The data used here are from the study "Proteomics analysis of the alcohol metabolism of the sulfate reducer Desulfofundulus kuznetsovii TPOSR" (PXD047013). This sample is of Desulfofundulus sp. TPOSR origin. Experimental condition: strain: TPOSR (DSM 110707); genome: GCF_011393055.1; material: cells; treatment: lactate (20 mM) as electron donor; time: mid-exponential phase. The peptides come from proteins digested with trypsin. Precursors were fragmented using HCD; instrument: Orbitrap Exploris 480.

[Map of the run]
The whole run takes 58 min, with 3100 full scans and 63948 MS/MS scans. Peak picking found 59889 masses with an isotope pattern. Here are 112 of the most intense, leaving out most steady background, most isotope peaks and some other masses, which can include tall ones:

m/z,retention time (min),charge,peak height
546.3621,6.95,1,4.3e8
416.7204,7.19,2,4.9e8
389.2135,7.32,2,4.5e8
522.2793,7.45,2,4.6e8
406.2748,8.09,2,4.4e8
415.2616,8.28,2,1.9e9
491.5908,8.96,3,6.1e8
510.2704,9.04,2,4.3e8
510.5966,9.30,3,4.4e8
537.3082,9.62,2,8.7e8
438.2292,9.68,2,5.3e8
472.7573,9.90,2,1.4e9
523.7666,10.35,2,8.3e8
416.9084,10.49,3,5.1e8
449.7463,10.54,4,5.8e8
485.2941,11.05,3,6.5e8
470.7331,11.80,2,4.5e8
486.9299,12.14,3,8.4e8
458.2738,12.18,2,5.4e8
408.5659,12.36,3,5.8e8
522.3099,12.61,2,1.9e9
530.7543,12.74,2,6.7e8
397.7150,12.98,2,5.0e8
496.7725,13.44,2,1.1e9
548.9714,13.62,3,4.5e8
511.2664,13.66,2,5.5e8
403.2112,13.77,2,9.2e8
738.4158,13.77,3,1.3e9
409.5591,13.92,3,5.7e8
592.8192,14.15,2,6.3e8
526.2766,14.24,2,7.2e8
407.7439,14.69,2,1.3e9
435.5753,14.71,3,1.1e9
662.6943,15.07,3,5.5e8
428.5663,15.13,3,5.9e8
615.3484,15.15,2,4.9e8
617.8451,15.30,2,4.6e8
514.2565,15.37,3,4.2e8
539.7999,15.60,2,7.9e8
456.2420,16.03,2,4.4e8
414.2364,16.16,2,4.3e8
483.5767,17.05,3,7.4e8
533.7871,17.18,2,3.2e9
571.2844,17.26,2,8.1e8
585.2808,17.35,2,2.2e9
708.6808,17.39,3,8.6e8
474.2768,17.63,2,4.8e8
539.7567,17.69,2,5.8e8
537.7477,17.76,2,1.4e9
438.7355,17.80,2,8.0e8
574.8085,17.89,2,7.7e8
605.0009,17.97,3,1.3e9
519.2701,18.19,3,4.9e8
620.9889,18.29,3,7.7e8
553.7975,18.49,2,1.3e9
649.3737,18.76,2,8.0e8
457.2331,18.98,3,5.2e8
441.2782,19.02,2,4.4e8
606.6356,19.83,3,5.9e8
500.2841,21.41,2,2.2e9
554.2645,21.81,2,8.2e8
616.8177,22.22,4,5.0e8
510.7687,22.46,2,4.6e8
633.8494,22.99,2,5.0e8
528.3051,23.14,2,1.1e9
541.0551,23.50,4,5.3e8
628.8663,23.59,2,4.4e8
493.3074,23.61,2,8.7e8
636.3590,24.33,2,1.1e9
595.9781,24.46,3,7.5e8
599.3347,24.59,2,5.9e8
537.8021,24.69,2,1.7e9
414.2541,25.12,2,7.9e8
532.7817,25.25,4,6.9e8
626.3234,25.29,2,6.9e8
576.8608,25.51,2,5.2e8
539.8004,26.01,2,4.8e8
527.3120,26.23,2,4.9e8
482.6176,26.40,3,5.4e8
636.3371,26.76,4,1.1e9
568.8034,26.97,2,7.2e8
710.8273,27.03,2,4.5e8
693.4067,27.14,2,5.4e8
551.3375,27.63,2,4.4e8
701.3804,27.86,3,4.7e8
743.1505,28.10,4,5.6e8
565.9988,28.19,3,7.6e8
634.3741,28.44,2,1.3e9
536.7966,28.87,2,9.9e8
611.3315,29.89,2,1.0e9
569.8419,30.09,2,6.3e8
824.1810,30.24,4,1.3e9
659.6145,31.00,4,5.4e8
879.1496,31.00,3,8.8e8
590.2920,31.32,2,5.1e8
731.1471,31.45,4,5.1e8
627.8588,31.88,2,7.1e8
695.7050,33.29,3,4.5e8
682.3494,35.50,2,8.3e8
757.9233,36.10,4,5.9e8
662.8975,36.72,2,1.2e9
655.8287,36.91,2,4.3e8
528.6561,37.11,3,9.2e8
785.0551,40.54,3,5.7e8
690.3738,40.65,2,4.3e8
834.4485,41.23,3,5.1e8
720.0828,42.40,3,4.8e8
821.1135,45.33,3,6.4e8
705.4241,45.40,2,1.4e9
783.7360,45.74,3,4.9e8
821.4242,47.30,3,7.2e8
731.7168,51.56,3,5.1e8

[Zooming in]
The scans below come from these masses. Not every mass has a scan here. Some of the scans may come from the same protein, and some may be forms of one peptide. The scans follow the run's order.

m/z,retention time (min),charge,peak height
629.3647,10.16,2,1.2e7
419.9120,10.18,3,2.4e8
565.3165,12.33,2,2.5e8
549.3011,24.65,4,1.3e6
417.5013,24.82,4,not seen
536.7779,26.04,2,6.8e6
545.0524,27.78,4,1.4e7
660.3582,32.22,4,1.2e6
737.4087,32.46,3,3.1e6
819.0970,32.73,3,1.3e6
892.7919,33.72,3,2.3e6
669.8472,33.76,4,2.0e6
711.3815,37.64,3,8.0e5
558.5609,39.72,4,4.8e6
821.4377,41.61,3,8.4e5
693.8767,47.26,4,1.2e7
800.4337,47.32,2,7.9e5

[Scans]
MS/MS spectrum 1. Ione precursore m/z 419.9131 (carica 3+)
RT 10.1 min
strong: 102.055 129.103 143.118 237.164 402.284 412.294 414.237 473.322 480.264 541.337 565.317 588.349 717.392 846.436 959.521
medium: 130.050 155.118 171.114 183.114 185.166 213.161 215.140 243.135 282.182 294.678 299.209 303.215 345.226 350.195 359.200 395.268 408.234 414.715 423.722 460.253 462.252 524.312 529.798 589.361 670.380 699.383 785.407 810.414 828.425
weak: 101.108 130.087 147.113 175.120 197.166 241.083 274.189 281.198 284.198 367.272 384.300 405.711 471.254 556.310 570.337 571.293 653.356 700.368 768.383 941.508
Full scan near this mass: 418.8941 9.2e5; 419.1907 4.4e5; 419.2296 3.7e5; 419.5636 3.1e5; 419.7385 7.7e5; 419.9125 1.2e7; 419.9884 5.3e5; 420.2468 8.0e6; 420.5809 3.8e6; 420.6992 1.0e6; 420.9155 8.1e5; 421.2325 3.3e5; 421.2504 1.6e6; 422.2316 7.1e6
Proposed sequence: KAVLEEDAVRK (confidence 0.99)
Protein: 4-hydroxy-3-methylbut-2-enyl diphosphate reductase (ispH, A0A1M6HHQ0, Desulfofundulus thermosubterraneus)
Marked peaks:
101.11  a(1)
102.06  immonium E
129.10  y(1)-H2O
130.09  y(1)-NH3
143.12  int. AV-CO
147.11  y(1)
171.11  int. AV
183.11  b(2)-NH3
185.17  int. VL-CO
213.16  int. VL
215.14  int. LE-CO
237.16  y(4)²⁺
243.14  int. LE
281.20  b(3)-H2O
282.18  b(3)-NH3
284.20  int. AVL
294.68  y(5)²⁺
299.21  b(3)
303.22  y(2)
350.20  y(6)-H2O²⁺
359.20  y(6)²⁺
384.30  a(4)
395.27  b(4)-NH3
402.28  y(3)
412.29  b(4)
414.24  parent-NH3³⁺
414.72  y(7)-H2O²⁺
423.72  y(7)²⁺
471.25  y(8)-H2O²⁺
473.32  y(4)
480.26  y(8)²⁺
524.31  b(5)-NH3
529.80  y(9)²⁺
541.34  b(5)
556.31  b(10)²⁺
565.32  y(10)²⁺
570.34  y(5)-H2O
588.35  y(5)
653.36  b(6)-NH3
670.38  b(6)
699.38  y(6)-H2O
700.37  y(6)-NH3
717.39  y(6)
768.38  b(7)-NH3
785.41  b(7)
828.43  y(7)-H2O
846.44  y(7)
941.51  y(8)-H2O
959.52  y(8)

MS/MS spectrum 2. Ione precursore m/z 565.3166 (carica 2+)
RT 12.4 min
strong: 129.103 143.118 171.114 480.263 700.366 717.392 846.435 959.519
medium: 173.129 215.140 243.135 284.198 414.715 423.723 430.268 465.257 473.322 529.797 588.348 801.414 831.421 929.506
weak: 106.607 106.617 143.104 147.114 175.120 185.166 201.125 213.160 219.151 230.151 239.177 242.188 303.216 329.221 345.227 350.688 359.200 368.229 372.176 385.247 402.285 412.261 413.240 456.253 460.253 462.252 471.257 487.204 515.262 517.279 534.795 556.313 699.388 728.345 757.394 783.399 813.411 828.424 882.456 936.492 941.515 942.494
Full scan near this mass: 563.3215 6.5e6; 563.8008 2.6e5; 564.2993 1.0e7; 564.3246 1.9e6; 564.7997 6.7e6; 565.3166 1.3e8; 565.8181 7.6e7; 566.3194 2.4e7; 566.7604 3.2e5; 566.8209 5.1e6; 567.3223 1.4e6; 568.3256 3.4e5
Against scan 1, this peptide measures about 128.10 Da lighter. Recurring here: that scan's y(5), y(6), y(6)²⁺, y(7), y(7)²⁺, y(8), y(8)²⁺ and y(9)²⁺. Moved by the same mass: that scan's b(3) to 171.11 (b(2) here), b(4) to 284.20 (b(3) here), b(5) to 413.24 (b(4) here).
Proposed sequence: AVLEEDAVRK (confidence 0.99)
Protein: 4-hydroxy-3-methylbut-2-enyl diphosphate reductase (ispH, A0A1M6HHQ0, Desulfofundulus thermosubterraneus)
Marked peaks:
129.10  y(1)-H2O
143.12  a(2)
147.11  y(1)
171.11  b(2)
185.17  int. VL-CO
213.16  int. VL
215.14  int. LE-CO
243.14  int. LE
284.20  b(3)
303.22  y(2)
350.69  y(6)-NH3²⁺
359.20  y(6)²⁺
372.18  int. LEE
385.25  a(4)
402.29  y(3)
413.24  b(4)
414.72  y(7)-H2O²⁺
423.72  y(7)²⁺
471.26  y(8)-H2O²⁺
473.32  y(4)
480.26  y(8)²⁺
487.20  int. LEED
529.80  y(9)²⁺
556.31  parent-H2O²⁺
588.35  y(5)
699.39  y(6)-H2O
700.37  y(6)-NH3
717.39  y(6)
728.35  b(7)
828.42  y(7)-H2O
846.44  y(7)
941.52  y(8)-H2O
942.49  y(8)-NH3
959.52  y(8)
Another precursor seems to contribute: SLKTPEEVAR [z=2] - y(1) 175.12, b(2) 201.13, b(3) 329.22, y(3) 345.23, b(4) 430.27, y(7) 801.41, y(8) 929.51

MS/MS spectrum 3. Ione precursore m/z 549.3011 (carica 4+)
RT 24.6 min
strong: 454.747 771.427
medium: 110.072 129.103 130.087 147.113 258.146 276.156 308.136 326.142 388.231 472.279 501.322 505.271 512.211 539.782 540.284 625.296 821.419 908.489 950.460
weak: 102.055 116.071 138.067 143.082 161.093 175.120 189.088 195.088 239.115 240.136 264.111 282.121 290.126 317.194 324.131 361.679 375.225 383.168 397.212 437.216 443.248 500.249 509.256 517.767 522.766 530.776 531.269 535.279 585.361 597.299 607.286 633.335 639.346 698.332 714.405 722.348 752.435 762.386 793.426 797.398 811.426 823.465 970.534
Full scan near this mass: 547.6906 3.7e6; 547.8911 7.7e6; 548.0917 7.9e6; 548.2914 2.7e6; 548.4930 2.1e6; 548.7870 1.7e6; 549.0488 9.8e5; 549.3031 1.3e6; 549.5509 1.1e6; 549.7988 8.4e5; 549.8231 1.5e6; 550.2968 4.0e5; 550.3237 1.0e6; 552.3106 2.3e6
Proposed sequence: VVNM[Oxidation]HTIKPLDEEAVIAAAR selected as M+1 (confidence 0.75); alternatively VVNMH[Oxidation]TIKPLDEEAVIAAAR selected as M+1 (confidence 0.10); alternatively another sequence or form (confidence 0.15)
The site of the modification is ambiguous.
Protein: Transketolase (SAMN02745219_00566, A0A1M6C240, Desulfofundulus thermosubterraneus)
Marked peaks for the first candidate:
102.06  immonium E
110.07  immonium H
175.12  y(1)
317.19  y(3)
388.23  y(4)
397.21  b(7)-H2O²⁺
501.32  y(5)
522.77  y(10)²⁺
698.33  b(6)
797.40  b(14)²⁺
811.43  b(7)

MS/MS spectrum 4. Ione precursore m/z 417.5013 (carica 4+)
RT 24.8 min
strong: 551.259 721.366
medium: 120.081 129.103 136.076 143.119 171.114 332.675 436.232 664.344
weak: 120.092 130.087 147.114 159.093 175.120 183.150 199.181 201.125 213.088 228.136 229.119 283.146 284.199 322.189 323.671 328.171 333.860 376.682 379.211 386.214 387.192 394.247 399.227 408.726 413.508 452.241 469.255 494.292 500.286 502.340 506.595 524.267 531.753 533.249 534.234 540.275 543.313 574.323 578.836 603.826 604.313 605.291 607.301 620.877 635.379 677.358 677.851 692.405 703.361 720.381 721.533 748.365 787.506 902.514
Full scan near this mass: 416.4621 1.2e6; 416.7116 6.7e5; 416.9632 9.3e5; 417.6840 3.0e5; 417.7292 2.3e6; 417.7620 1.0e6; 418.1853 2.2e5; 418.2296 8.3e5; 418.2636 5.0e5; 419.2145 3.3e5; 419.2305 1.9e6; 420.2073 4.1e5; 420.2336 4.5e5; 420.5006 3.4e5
Proposed sequence: not identified

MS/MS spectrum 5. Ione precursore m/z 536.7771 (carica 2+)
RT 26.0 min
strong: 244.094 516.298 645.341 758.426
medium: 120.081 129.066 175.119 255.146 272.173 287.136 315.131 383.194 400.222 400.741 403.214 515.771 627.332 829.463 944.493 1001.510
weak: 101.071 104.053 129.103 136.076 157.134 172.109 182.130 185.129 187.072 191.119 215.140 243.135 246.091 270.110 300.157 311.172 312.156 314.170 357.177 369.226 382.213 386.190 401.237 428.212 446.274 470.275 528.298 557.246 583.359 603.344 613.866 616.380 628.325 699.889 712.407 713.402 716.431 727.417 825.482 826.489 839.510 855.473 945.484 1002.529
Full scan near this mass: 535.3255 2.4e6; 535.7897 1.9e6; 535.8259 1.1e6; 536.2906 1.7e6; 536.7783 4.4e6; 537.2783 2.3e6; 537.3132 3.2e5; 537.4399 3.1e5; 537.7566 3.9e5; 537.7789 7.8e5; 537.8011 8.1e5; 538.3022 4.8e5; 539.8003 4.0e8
Proposed sequence: no peptide assigned

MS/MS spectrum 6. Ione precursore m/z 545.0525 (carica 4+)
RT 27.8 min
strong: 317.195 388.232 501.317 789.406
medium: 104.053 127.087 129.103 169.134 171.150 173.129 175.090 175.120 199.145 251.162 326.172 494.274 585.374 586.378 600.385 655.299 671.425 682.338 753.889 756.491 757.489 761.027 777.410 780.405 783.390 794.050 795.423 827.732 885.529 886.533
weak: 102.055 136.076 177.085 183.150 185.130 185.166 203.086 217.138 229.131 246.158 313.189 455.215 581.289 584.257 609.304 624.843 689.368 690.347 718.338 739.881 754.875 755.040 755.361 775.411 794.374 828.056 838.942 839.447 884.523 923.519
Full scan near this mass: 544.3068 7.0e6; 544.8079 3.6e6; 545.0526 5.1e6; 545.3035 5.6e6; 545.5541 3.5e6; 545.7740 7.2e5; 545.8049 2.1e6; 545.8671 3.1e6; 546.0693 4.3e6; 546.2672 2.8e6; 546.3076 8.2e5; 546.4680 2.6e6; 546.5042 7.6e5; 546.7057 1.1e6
Proposed sequence: VVNMHTIKPLDEEAVIAAAR (confidence 0.99)
Protein: Transketolase (SAMN02745219_00566, A0A1M6C240, Desulfofundulus thermosubterraneus)
Marked peaks:
102.06  immonium E
104.05  immonium M
171.15  a(2)
175.12  y(1)
185.13  int. IA
199.15  b(2)
229.13  y(2)-NH3
246.16  y(2)
251.16  y(5)²⁺
313.19  b(3)
317.20  y(3)
326.17  int. PLD
388.23  y(4)
455.22  int. PLDE
501.32  y(5)
581.29  b(5)
584.26  int. PLDEE
600.39  y(6)
624.84  b(11)²⁺
655.30  int. PLDEEA
671.43  y(7)
682.34  b(6)
689.37  b(12)²⁺
753.89  b(13)²⁺
777.41  b(7)-H2O
780.41  b(14)-H2O²⁺
789.41  b(14)²⁺
795.42  b(7)
838.94  b(15)²⁺
839.45  b(15)²⁺ isotope
923.52  b(8)

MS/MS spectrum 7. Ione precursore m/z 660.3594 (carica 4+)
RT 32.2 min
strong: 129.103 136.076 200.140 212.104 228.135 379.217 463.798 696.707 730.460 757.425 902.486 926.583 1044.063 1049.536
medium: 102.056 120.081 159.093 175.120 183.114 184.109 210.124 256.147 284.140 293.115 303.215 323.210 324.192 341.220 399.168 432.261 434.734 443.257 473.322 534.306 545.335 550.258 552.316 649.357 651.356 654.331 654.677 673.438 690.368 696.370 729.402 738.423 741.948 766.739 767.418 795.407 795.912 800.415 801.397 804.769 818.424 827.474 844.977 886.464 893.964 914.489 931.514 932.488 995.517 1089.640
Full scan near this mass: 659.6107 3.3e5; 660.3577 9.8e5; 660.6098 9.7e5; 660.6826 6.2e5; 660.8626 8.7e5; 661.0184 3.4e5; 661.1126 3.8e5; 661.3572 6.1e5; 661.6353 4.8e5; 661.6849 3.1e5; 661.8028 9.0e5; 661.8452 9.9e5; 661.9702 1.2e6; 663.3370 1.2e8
Proposed sequence: QVLPNPWDNVEEKYPVGSIVRAK (confidence 0.99)
Protein: 4-hydroxy-3-methylbut-2-enyl diphosphate reductase (ispH, A0A1M6HHQ0, Desulfofundulus thermosubterraneus)
Marked peaks:
102.06  immonium E
129.10  y(1)-H2O
136.08  immonium Y
159.09  immonium W
184.11  int. PN-CO
200.14  a(2)
210.12  b(2)-H2O
212.10  int. PN
228.14  b(2)
256.15  int. PW-CO
284.14  int. PW
323.21  b(3)-H2O
324.19  b(3)-NH3
341.22  b(3)
399.17  int. PWD
463.80  y(9)²⁺
473.32  y(4)
534.31  b(5)-H2O
545.34  y(10)²⁺
550.26  int. EEKY
552.32  b(5)
673.44  y(6)
696.37  y(18)³⁺
696.71  y(18)³⁺ isotope
729.40  y(13)-H2O²⁺
730.46  y(7)
738.42  y(13)²⁺
766.74  y(20)³⁺
818.42  b(7)-NH3
844.98  y(15)²⁺
893.96  y(16)-NH3²⁺
902.49  y(16)²⁺
926.58  y(9)
995.52  y(17)²⁺
1044.06  y(18)²⁺
1089.64  y(10)

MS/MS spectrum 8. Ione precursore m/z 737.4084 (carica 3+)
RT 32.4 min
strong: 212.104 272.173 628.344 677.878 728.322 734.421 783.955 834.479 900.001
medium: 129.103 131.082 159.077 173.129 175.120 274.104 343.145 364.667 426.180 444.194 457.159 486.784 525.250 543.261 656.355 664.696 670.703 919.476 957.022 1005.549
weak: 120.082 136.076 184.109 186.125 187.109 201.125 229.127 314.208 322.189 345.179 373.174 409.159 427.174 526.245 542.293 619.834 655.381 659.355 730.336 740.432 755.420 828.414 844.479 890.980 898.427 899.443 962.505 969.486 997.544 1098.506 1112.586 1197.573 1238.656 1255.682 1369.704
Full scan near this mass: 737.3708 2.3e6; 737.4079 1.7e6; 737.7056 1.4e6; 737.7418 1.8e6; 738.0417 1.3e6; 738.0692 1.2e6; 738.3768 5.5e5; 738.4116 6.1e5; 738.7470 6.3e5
Proposed sequence: SLPNMTVLVPADAVETRAAVR (confidence 0.99)
Protein: Transketolase (SAMN02745219_00566, A0A1M6C240, Desulfofundulus thermosubterraneus)
Marked peaks:
173.13  a(2)
175.12  y(1)
184.11  int. PN-CO
201.13  b(2)
212.10  int. PN
314.21  int. TVL
343.15  int. PNM
444.19  int. PNMT
486.78  y(9)²⁺
525.25  b(5)-H2O
543.26  b(5)
619.83  y(12)-NH3²⁺
628.34  y(12)²⁺
670.70  y(19)³⁺
677.88  y(13)²⁺
734.42  y(14)²⁺
783.96  y(15)²⁺
834.48  y(16)²⁺
900.00  y(17)²⁺
957.02  y(18)²⁺
1005.55  y(19)²⁺
1238.66  b(12)
1255.68  y(12)
Another precursor seems to contribute: SADVGADLVGKVEAGIPEDDPR [z=3] - b(2) 159.08, y(2) 272.17, b(3) 274.10, b(4) 373.17, y(6) 728.32, b(9) 828.41, y(8) 898.43, y(10) 1098.51, y(11) 1197.57, b(15) 1369.70

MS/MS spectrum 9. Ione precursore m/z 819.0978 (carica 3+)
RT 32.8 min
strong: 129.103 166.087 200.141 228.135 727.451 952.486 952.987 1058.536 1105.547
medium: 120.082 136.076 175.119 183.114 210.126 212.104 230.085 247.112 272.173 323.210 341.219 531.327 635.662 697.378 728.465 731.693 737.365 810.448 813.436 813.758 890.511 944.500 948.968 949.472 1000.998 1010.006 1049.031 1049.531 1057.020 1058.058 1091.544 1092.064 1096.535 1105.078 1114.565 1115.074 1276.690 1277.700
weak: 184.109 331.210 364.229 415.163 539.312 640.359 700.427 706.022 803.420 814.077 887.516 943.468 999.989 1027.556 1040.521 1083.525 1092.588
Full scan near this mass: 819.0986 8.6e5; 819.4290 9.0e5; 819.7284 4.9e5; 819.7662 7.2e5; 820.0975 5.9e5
Proposed sequence: QVLPNPW[Oxidation]DNVEEKYPVGSIVR (confidence 0.35); alternatively another sequence or form (confidence 0.65)
Protein: 4-hydroxy-3-methylbut-2-enyl diphosphate reductase (ispH, A0A1M6HHQ0, Desulfofundulus thermosubterraneus), if the peptide is right
Marked peaks:
136.08  immonium Y
175.12  y(1)
200.14  a(2)
210.13  b(2)-H2O
228.14  b(2)
323.21  b(3)-H2O
341.22  b(3)
364.23  y(7)²⁺
415.16  int. PW[Oxidation]D
531.33  y(5)
727.45  y(7)
890.51  y(8)
943.47  y(16)-H2O²⁺
952.49  y(16)²⁺
1001.00  y(17)-NH3²⁺
1049.03  y(18)-H2O²⁺
1049.53  y(18)-NH3²⁺
1091.54  b(19)²⁺
1114.57  y(19)²⁺
1115.07  y(19)²⁺ isotope
1276.69  y(11)
1277.70  y(11) isotope

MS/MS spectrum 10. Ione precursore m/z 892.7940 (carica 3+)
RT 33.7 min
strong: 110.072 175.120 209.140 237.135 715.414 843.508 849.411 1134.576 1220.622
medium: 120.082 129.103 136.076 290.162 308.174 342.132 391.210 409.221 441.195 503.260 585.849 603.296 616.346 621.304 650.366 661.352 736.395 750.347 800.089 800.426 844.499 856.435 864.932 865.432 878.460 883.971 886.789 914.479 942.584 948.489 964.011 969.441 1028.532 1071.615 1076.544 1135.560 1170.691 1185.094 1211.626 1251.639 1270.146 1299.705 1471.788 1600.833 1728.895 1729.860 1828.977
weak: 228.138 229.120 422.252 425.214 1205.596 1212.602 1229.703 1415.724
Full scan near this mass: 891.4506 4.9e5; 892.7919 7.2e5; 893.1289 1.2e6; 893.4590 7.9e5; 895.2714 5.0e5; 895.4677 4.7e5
Proposed sequence: HVATPDEVVQEGDEVEVKVLNVDR (confidence 0.99)
Protein: 4-hydroxy-3-methylbut-2-enyl diphosphate reductase (ispH, A0A1M6HHQ0, Desulfofundulus thermosubterraneus)
Marked peaks:
110.07  immonium H
175.12  y(1)
209.14  a(2)
228.14  int. VQ
229.12  int. EV
237.14  b(2)
290.16  b(3)-H2O
308.17  b(3)
342.13  int. PDE
391.21  b(4)-H2O
409.22  b(4)
422.25  y(7)²⁺
425.21  b(8)²⁺
503.26  y(4)
585.85  y(10)²⁺
603.30  b(11)²⁺
616.35  y(5)
621.30  b(6)
650.37  y(11)²⁺
715.41  y(6)
736.40  y(13)²⁺
750.35  b(7)
843.51  y(7)
849.41  b(8)
856.44  y(15)-NH3²⁺
864.93  y(15)²⁺
865.43  y(15)²⁺ isotope
886.79  parent-H2O³⁺
914.48  y(16)²⁺
942.58  y(8)
948.49  b(9)
964.01  y(17)²⁺
1028.53  y(18)²⁺
1071.62  y(9)
1076.54  b(10)
1134.58  y(20)²⁺
1135.56  b(21)-H2O²⁺
1170.69  y(10)
1185.09  y(21)²⁺
1205.60  b(11)
1211.63  y(22)-H2O²⁺
1220.62  y(22)²⁺
1251.64  b(23)²⁺
1270.15  y(23)²⁺
1471.79  y(13)
1600.83  y(14)
1728.90  y(15)

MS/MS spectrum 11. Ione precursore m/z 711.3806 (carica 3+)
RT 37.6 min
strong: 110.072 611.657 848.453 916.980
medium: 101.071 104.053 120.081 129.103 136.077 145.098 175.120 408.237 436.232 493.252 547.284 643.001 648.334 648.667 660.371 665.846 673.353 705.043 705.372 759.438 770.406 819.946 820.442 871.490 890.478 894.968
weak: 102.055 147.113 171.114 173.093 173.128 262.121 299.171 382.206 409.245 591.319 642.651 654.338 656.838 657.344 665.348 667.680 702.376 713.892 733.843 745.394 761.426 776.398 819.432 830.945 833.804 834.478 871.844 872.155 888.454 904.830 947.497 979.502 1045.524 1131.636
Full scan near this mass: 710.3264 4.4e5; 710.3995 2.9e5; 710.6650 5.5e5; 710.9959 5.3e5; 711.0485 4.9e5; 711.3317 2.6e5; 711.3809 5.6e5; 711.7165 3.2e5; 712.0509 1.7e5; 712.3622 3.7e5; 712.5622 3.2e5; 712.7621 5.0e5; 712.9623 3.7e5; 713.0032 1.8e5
Proposed sequence: no reliable match

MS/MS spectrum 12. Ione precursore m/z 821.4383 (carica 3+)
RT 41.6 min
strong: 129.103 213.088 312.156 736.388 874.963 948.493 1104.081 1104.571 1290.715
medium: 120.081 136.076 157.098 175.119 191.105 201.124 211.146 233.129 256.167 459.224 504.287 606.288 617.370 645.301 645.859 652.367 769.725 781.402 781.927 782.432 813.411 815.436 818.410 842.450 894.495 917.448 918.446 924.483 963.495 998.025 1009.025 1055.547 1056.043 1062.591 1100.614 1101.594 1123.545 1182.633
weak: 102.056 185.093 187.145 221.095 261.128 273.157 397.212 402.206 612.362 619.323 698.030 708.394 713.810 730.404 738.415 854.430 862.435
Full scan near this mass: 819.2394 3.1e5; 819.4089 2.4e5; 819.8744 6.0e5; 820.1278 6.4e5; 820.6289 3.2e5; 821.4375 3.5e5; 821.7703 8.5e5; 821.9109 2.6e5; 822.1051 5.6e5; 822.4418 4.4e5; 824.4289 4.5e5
Proposed sequence: VGVPDVFGESGKPGELLEKYGLTA (confidence 0.99)
Protein: Transketolase (SAMN02745219_00566, A0A1M6C240, Desulfofundulus thermosubterraneus)
Marked peaks:
102.06  immonium E
120.08  immonium F
129.10  a(2)
136.08  immonium Y
157.10  b(2)
185.09  int. PD-CO
191.11  y(2)
213.09  int. PD
221.10  int. YG
256.17  b(3)
273.16  int. SGK
312.16  int. VPD
397.21  int. PGEL
459.22  int. PDVF
504.29  y(9)²⁺
645.86  y(12)²⁺
652.37  y(6)
738.42  y(14)²⁺
781.40  y(7)
781.93  y(15)²⁺
782.43  y(15)²⁺ isotope
815.44  parent-H2O³⁺
874.96  y(17)²⁺
894.50  y(8)
948.49  y(18)²⁺
998.03  y(19)²⁺
1055.55  y(20)²⁺
1056.04  y(20)²⁺ isotope
1104.08  y(21)²⁺
1290.72  y(12)

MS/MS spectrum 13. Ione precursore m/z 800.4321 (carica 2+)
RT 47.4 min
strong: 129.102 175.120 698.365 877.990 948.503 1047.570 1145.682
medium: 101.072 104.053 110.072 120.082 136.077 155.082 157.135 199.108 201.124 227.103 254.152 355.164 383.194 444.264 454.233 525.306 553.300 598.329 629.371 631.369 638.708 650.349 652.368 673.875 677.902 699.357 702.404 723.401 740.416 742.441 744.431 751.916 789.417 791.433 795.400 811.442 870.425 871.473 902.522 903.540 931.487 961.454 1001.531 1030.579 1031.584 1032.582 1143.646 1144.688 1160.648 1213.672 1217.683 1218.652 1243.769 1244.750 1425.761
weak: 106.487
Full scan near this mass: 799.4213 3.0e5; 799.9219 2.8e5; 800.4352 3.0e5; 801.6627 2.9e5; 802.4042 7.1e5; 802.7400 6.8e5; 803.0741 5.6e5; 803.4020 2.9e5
Proposed sequence: PGVEGLVHISHLADR (confidence 0.90)
Protein: 4-hydroxy-3-methylbut-2-enyl diphosphate reductase (ispH, A0A1M6HHQ0, Desulfofundulus thermosubterraneus)
Marked peaks:
110.07  immonium H
155.08  b(2)
175.12  y(1)
201.12  int. IS
254.15  b(3)
383.19  b(4)
525.31  a(6)
553.30  b(6)
652.37  b(7)
673.88  y(12)²⁺
698.37  y(6)
723.40  y(13)²⁺
751.92  y(14)²⁺
789.42  b(8)
791.43  parent-H2O²⁺
811.44  y(7)
902.52  b(9)
931.49  y(8)-NH3
948.50  y(8)
1047.57  y(9)
1143.65  y(10)-NH3
1160.65  y(10)
1217.68  y(11)
1425.76  b(14)

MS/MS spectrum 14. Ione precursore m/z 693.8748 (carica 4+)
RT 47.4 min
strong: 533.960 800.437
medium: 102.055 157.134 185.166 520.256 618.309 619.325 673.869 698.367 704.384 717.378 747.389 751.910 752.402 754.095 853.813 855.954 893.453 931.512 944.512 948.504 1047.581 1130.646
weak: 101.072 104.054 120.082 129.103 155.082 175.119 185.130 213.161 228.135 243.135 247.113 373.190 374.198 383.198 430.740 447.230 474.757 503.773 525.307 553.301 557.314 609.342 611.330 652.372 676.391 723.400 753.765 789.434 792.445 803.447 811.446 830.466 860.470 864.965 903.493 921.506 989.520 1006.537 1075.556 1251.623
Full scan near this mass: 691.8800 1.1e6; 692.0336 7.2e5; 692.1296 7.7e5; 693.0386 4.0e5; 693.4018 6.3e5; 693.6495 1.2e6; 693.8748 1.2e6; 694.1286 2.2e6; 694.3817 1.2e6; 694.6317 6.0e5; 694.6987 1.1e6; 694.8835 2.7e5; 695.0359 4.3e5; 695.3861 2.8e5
Relative to scan 13, this peptide measures about 1172.62 Da heavier. Shared peaks include that scan's y(1), y(6), y(7), y(8), y(9), y(12)²⁺, y(13)²⁺ and y(14)²⁺.
Proposed sequence: LAPFGAFVQLEPGVEGLVHISHLADR (confidence 0.90)
Protein: 4-hydroxy-3-methylbut-2-enyl diphosphate reductase (ispH, A0A1M6HHQ0, Desulfofundulus thermosubterraneus)
Marked peaks:
101.07  immonium Q
102.06  immonium E
120.08  immonium F
155.08  int. PG
157.13  a(2)
175.12  y(1)
185.13  b(2)
185.17  int. LV-CO
213.16  int. LV
228.14  int. VQ
243.14  int. LE
373.19  int. APFG
383.20  int. EPGV
474.76  y(8)²⁺
520.26  int. PFGAF
533.96  y(15)³⁺
553.30  int. PGVEGL
557.31  b(6)
609.34  y(11)²⁺
611.33  y(5)
619.33  int. PFGAFV
673.87  y(12)²⁺
698.37  y(6)
704.38  b(7)
723.40  y(13)²⁺
751.91  y(14)²⁺
800.44  y(15)²⁺
803.45  b(8)
811.45  y(7)
855.95  y(16)-H2O²⁺
864.97  y(16)²⁺
921.51  y(17)²⁺
931.51  b(9)
948.50  y(8)
1047.58  y(9)
Another precursor seems to contribute: RPEPNVAEIMNIVGDIEGK [z=3] - y(6) 618.31, y(7) 717.38, y(8) 830.47, b(8) 893.45, y(9) 944.51, b(9) 1006.54, y(10) 1075.56, b(11) 1251.62

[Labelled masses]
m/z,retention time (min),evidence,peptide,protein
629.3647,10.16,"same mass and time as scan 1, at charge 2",KAVLEEDAVRK,ispH
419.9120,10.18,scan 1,KAVLEEDAVRK,ispH
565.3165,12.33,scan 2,AVLEEDAVRK,ispH
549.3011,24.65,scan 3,VVNM[Oxidation]HTIKPLDEEAVIAAAR selected as M+1 (site uncertain),Transketolase (A0A1M6C240)
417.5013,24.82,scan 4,unknown,-
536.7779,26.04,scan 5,unknown,-
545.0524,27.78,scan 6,VVNMHTIKPLDEEAVIAAAR,Transketolase (A0A1M6C240)
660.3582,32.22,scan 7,QVLPNPWDNVEEKYPVGSIVRAK,ispH
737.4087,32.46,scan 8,SLPNMTVLVPADAVETRAAVR,Transketolase (A0A1M6C240)
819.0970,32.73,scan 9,QVLPNPW[Oxidation]DNVEEKYPVGSIVR (only a guess),"ispH, if the peptide is right"
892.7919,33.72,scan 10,HVATPDEVVQEGDEVEVKVLNVDR,ispH
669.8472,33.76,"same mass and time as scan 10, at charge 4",HVATPDEVVQEGDEVEVKVLNVDR,ispH
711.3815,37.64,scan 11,unknown,-
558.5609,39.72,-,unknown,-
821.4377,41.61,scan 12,VGVPDVFGESGKPGELLEKYGLTA,Transketolase (A0A1M6C240)
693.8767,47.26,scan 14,LAPFGAFVQLEPGVEGLVHISHLADR,ispH
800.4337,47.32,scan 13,PGVEGLVHISHLADR,ispH

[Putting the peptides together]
- Scans 1, 2, 7, 10, 13 and 14: 6 peptides of 4-hydroxy-3-methylbut-2-enyl diphosphate reductase (ispH, A0A1M6HHQ0, Desulfofundulus thermosubterraneus). These scans cover residues 497-507, 587-609 and 613-662 of its 709 residues. Scan 9 may belong here too.
- Scans 3, 6, 8 and 12: 3 peptides of Transketolase (SAMN02745219_00566, A0A1M6C240, Desulfofundulus thermosubterraneus). These scans cover residues 129-149, 219-238 and 274-297 of its 314 residues.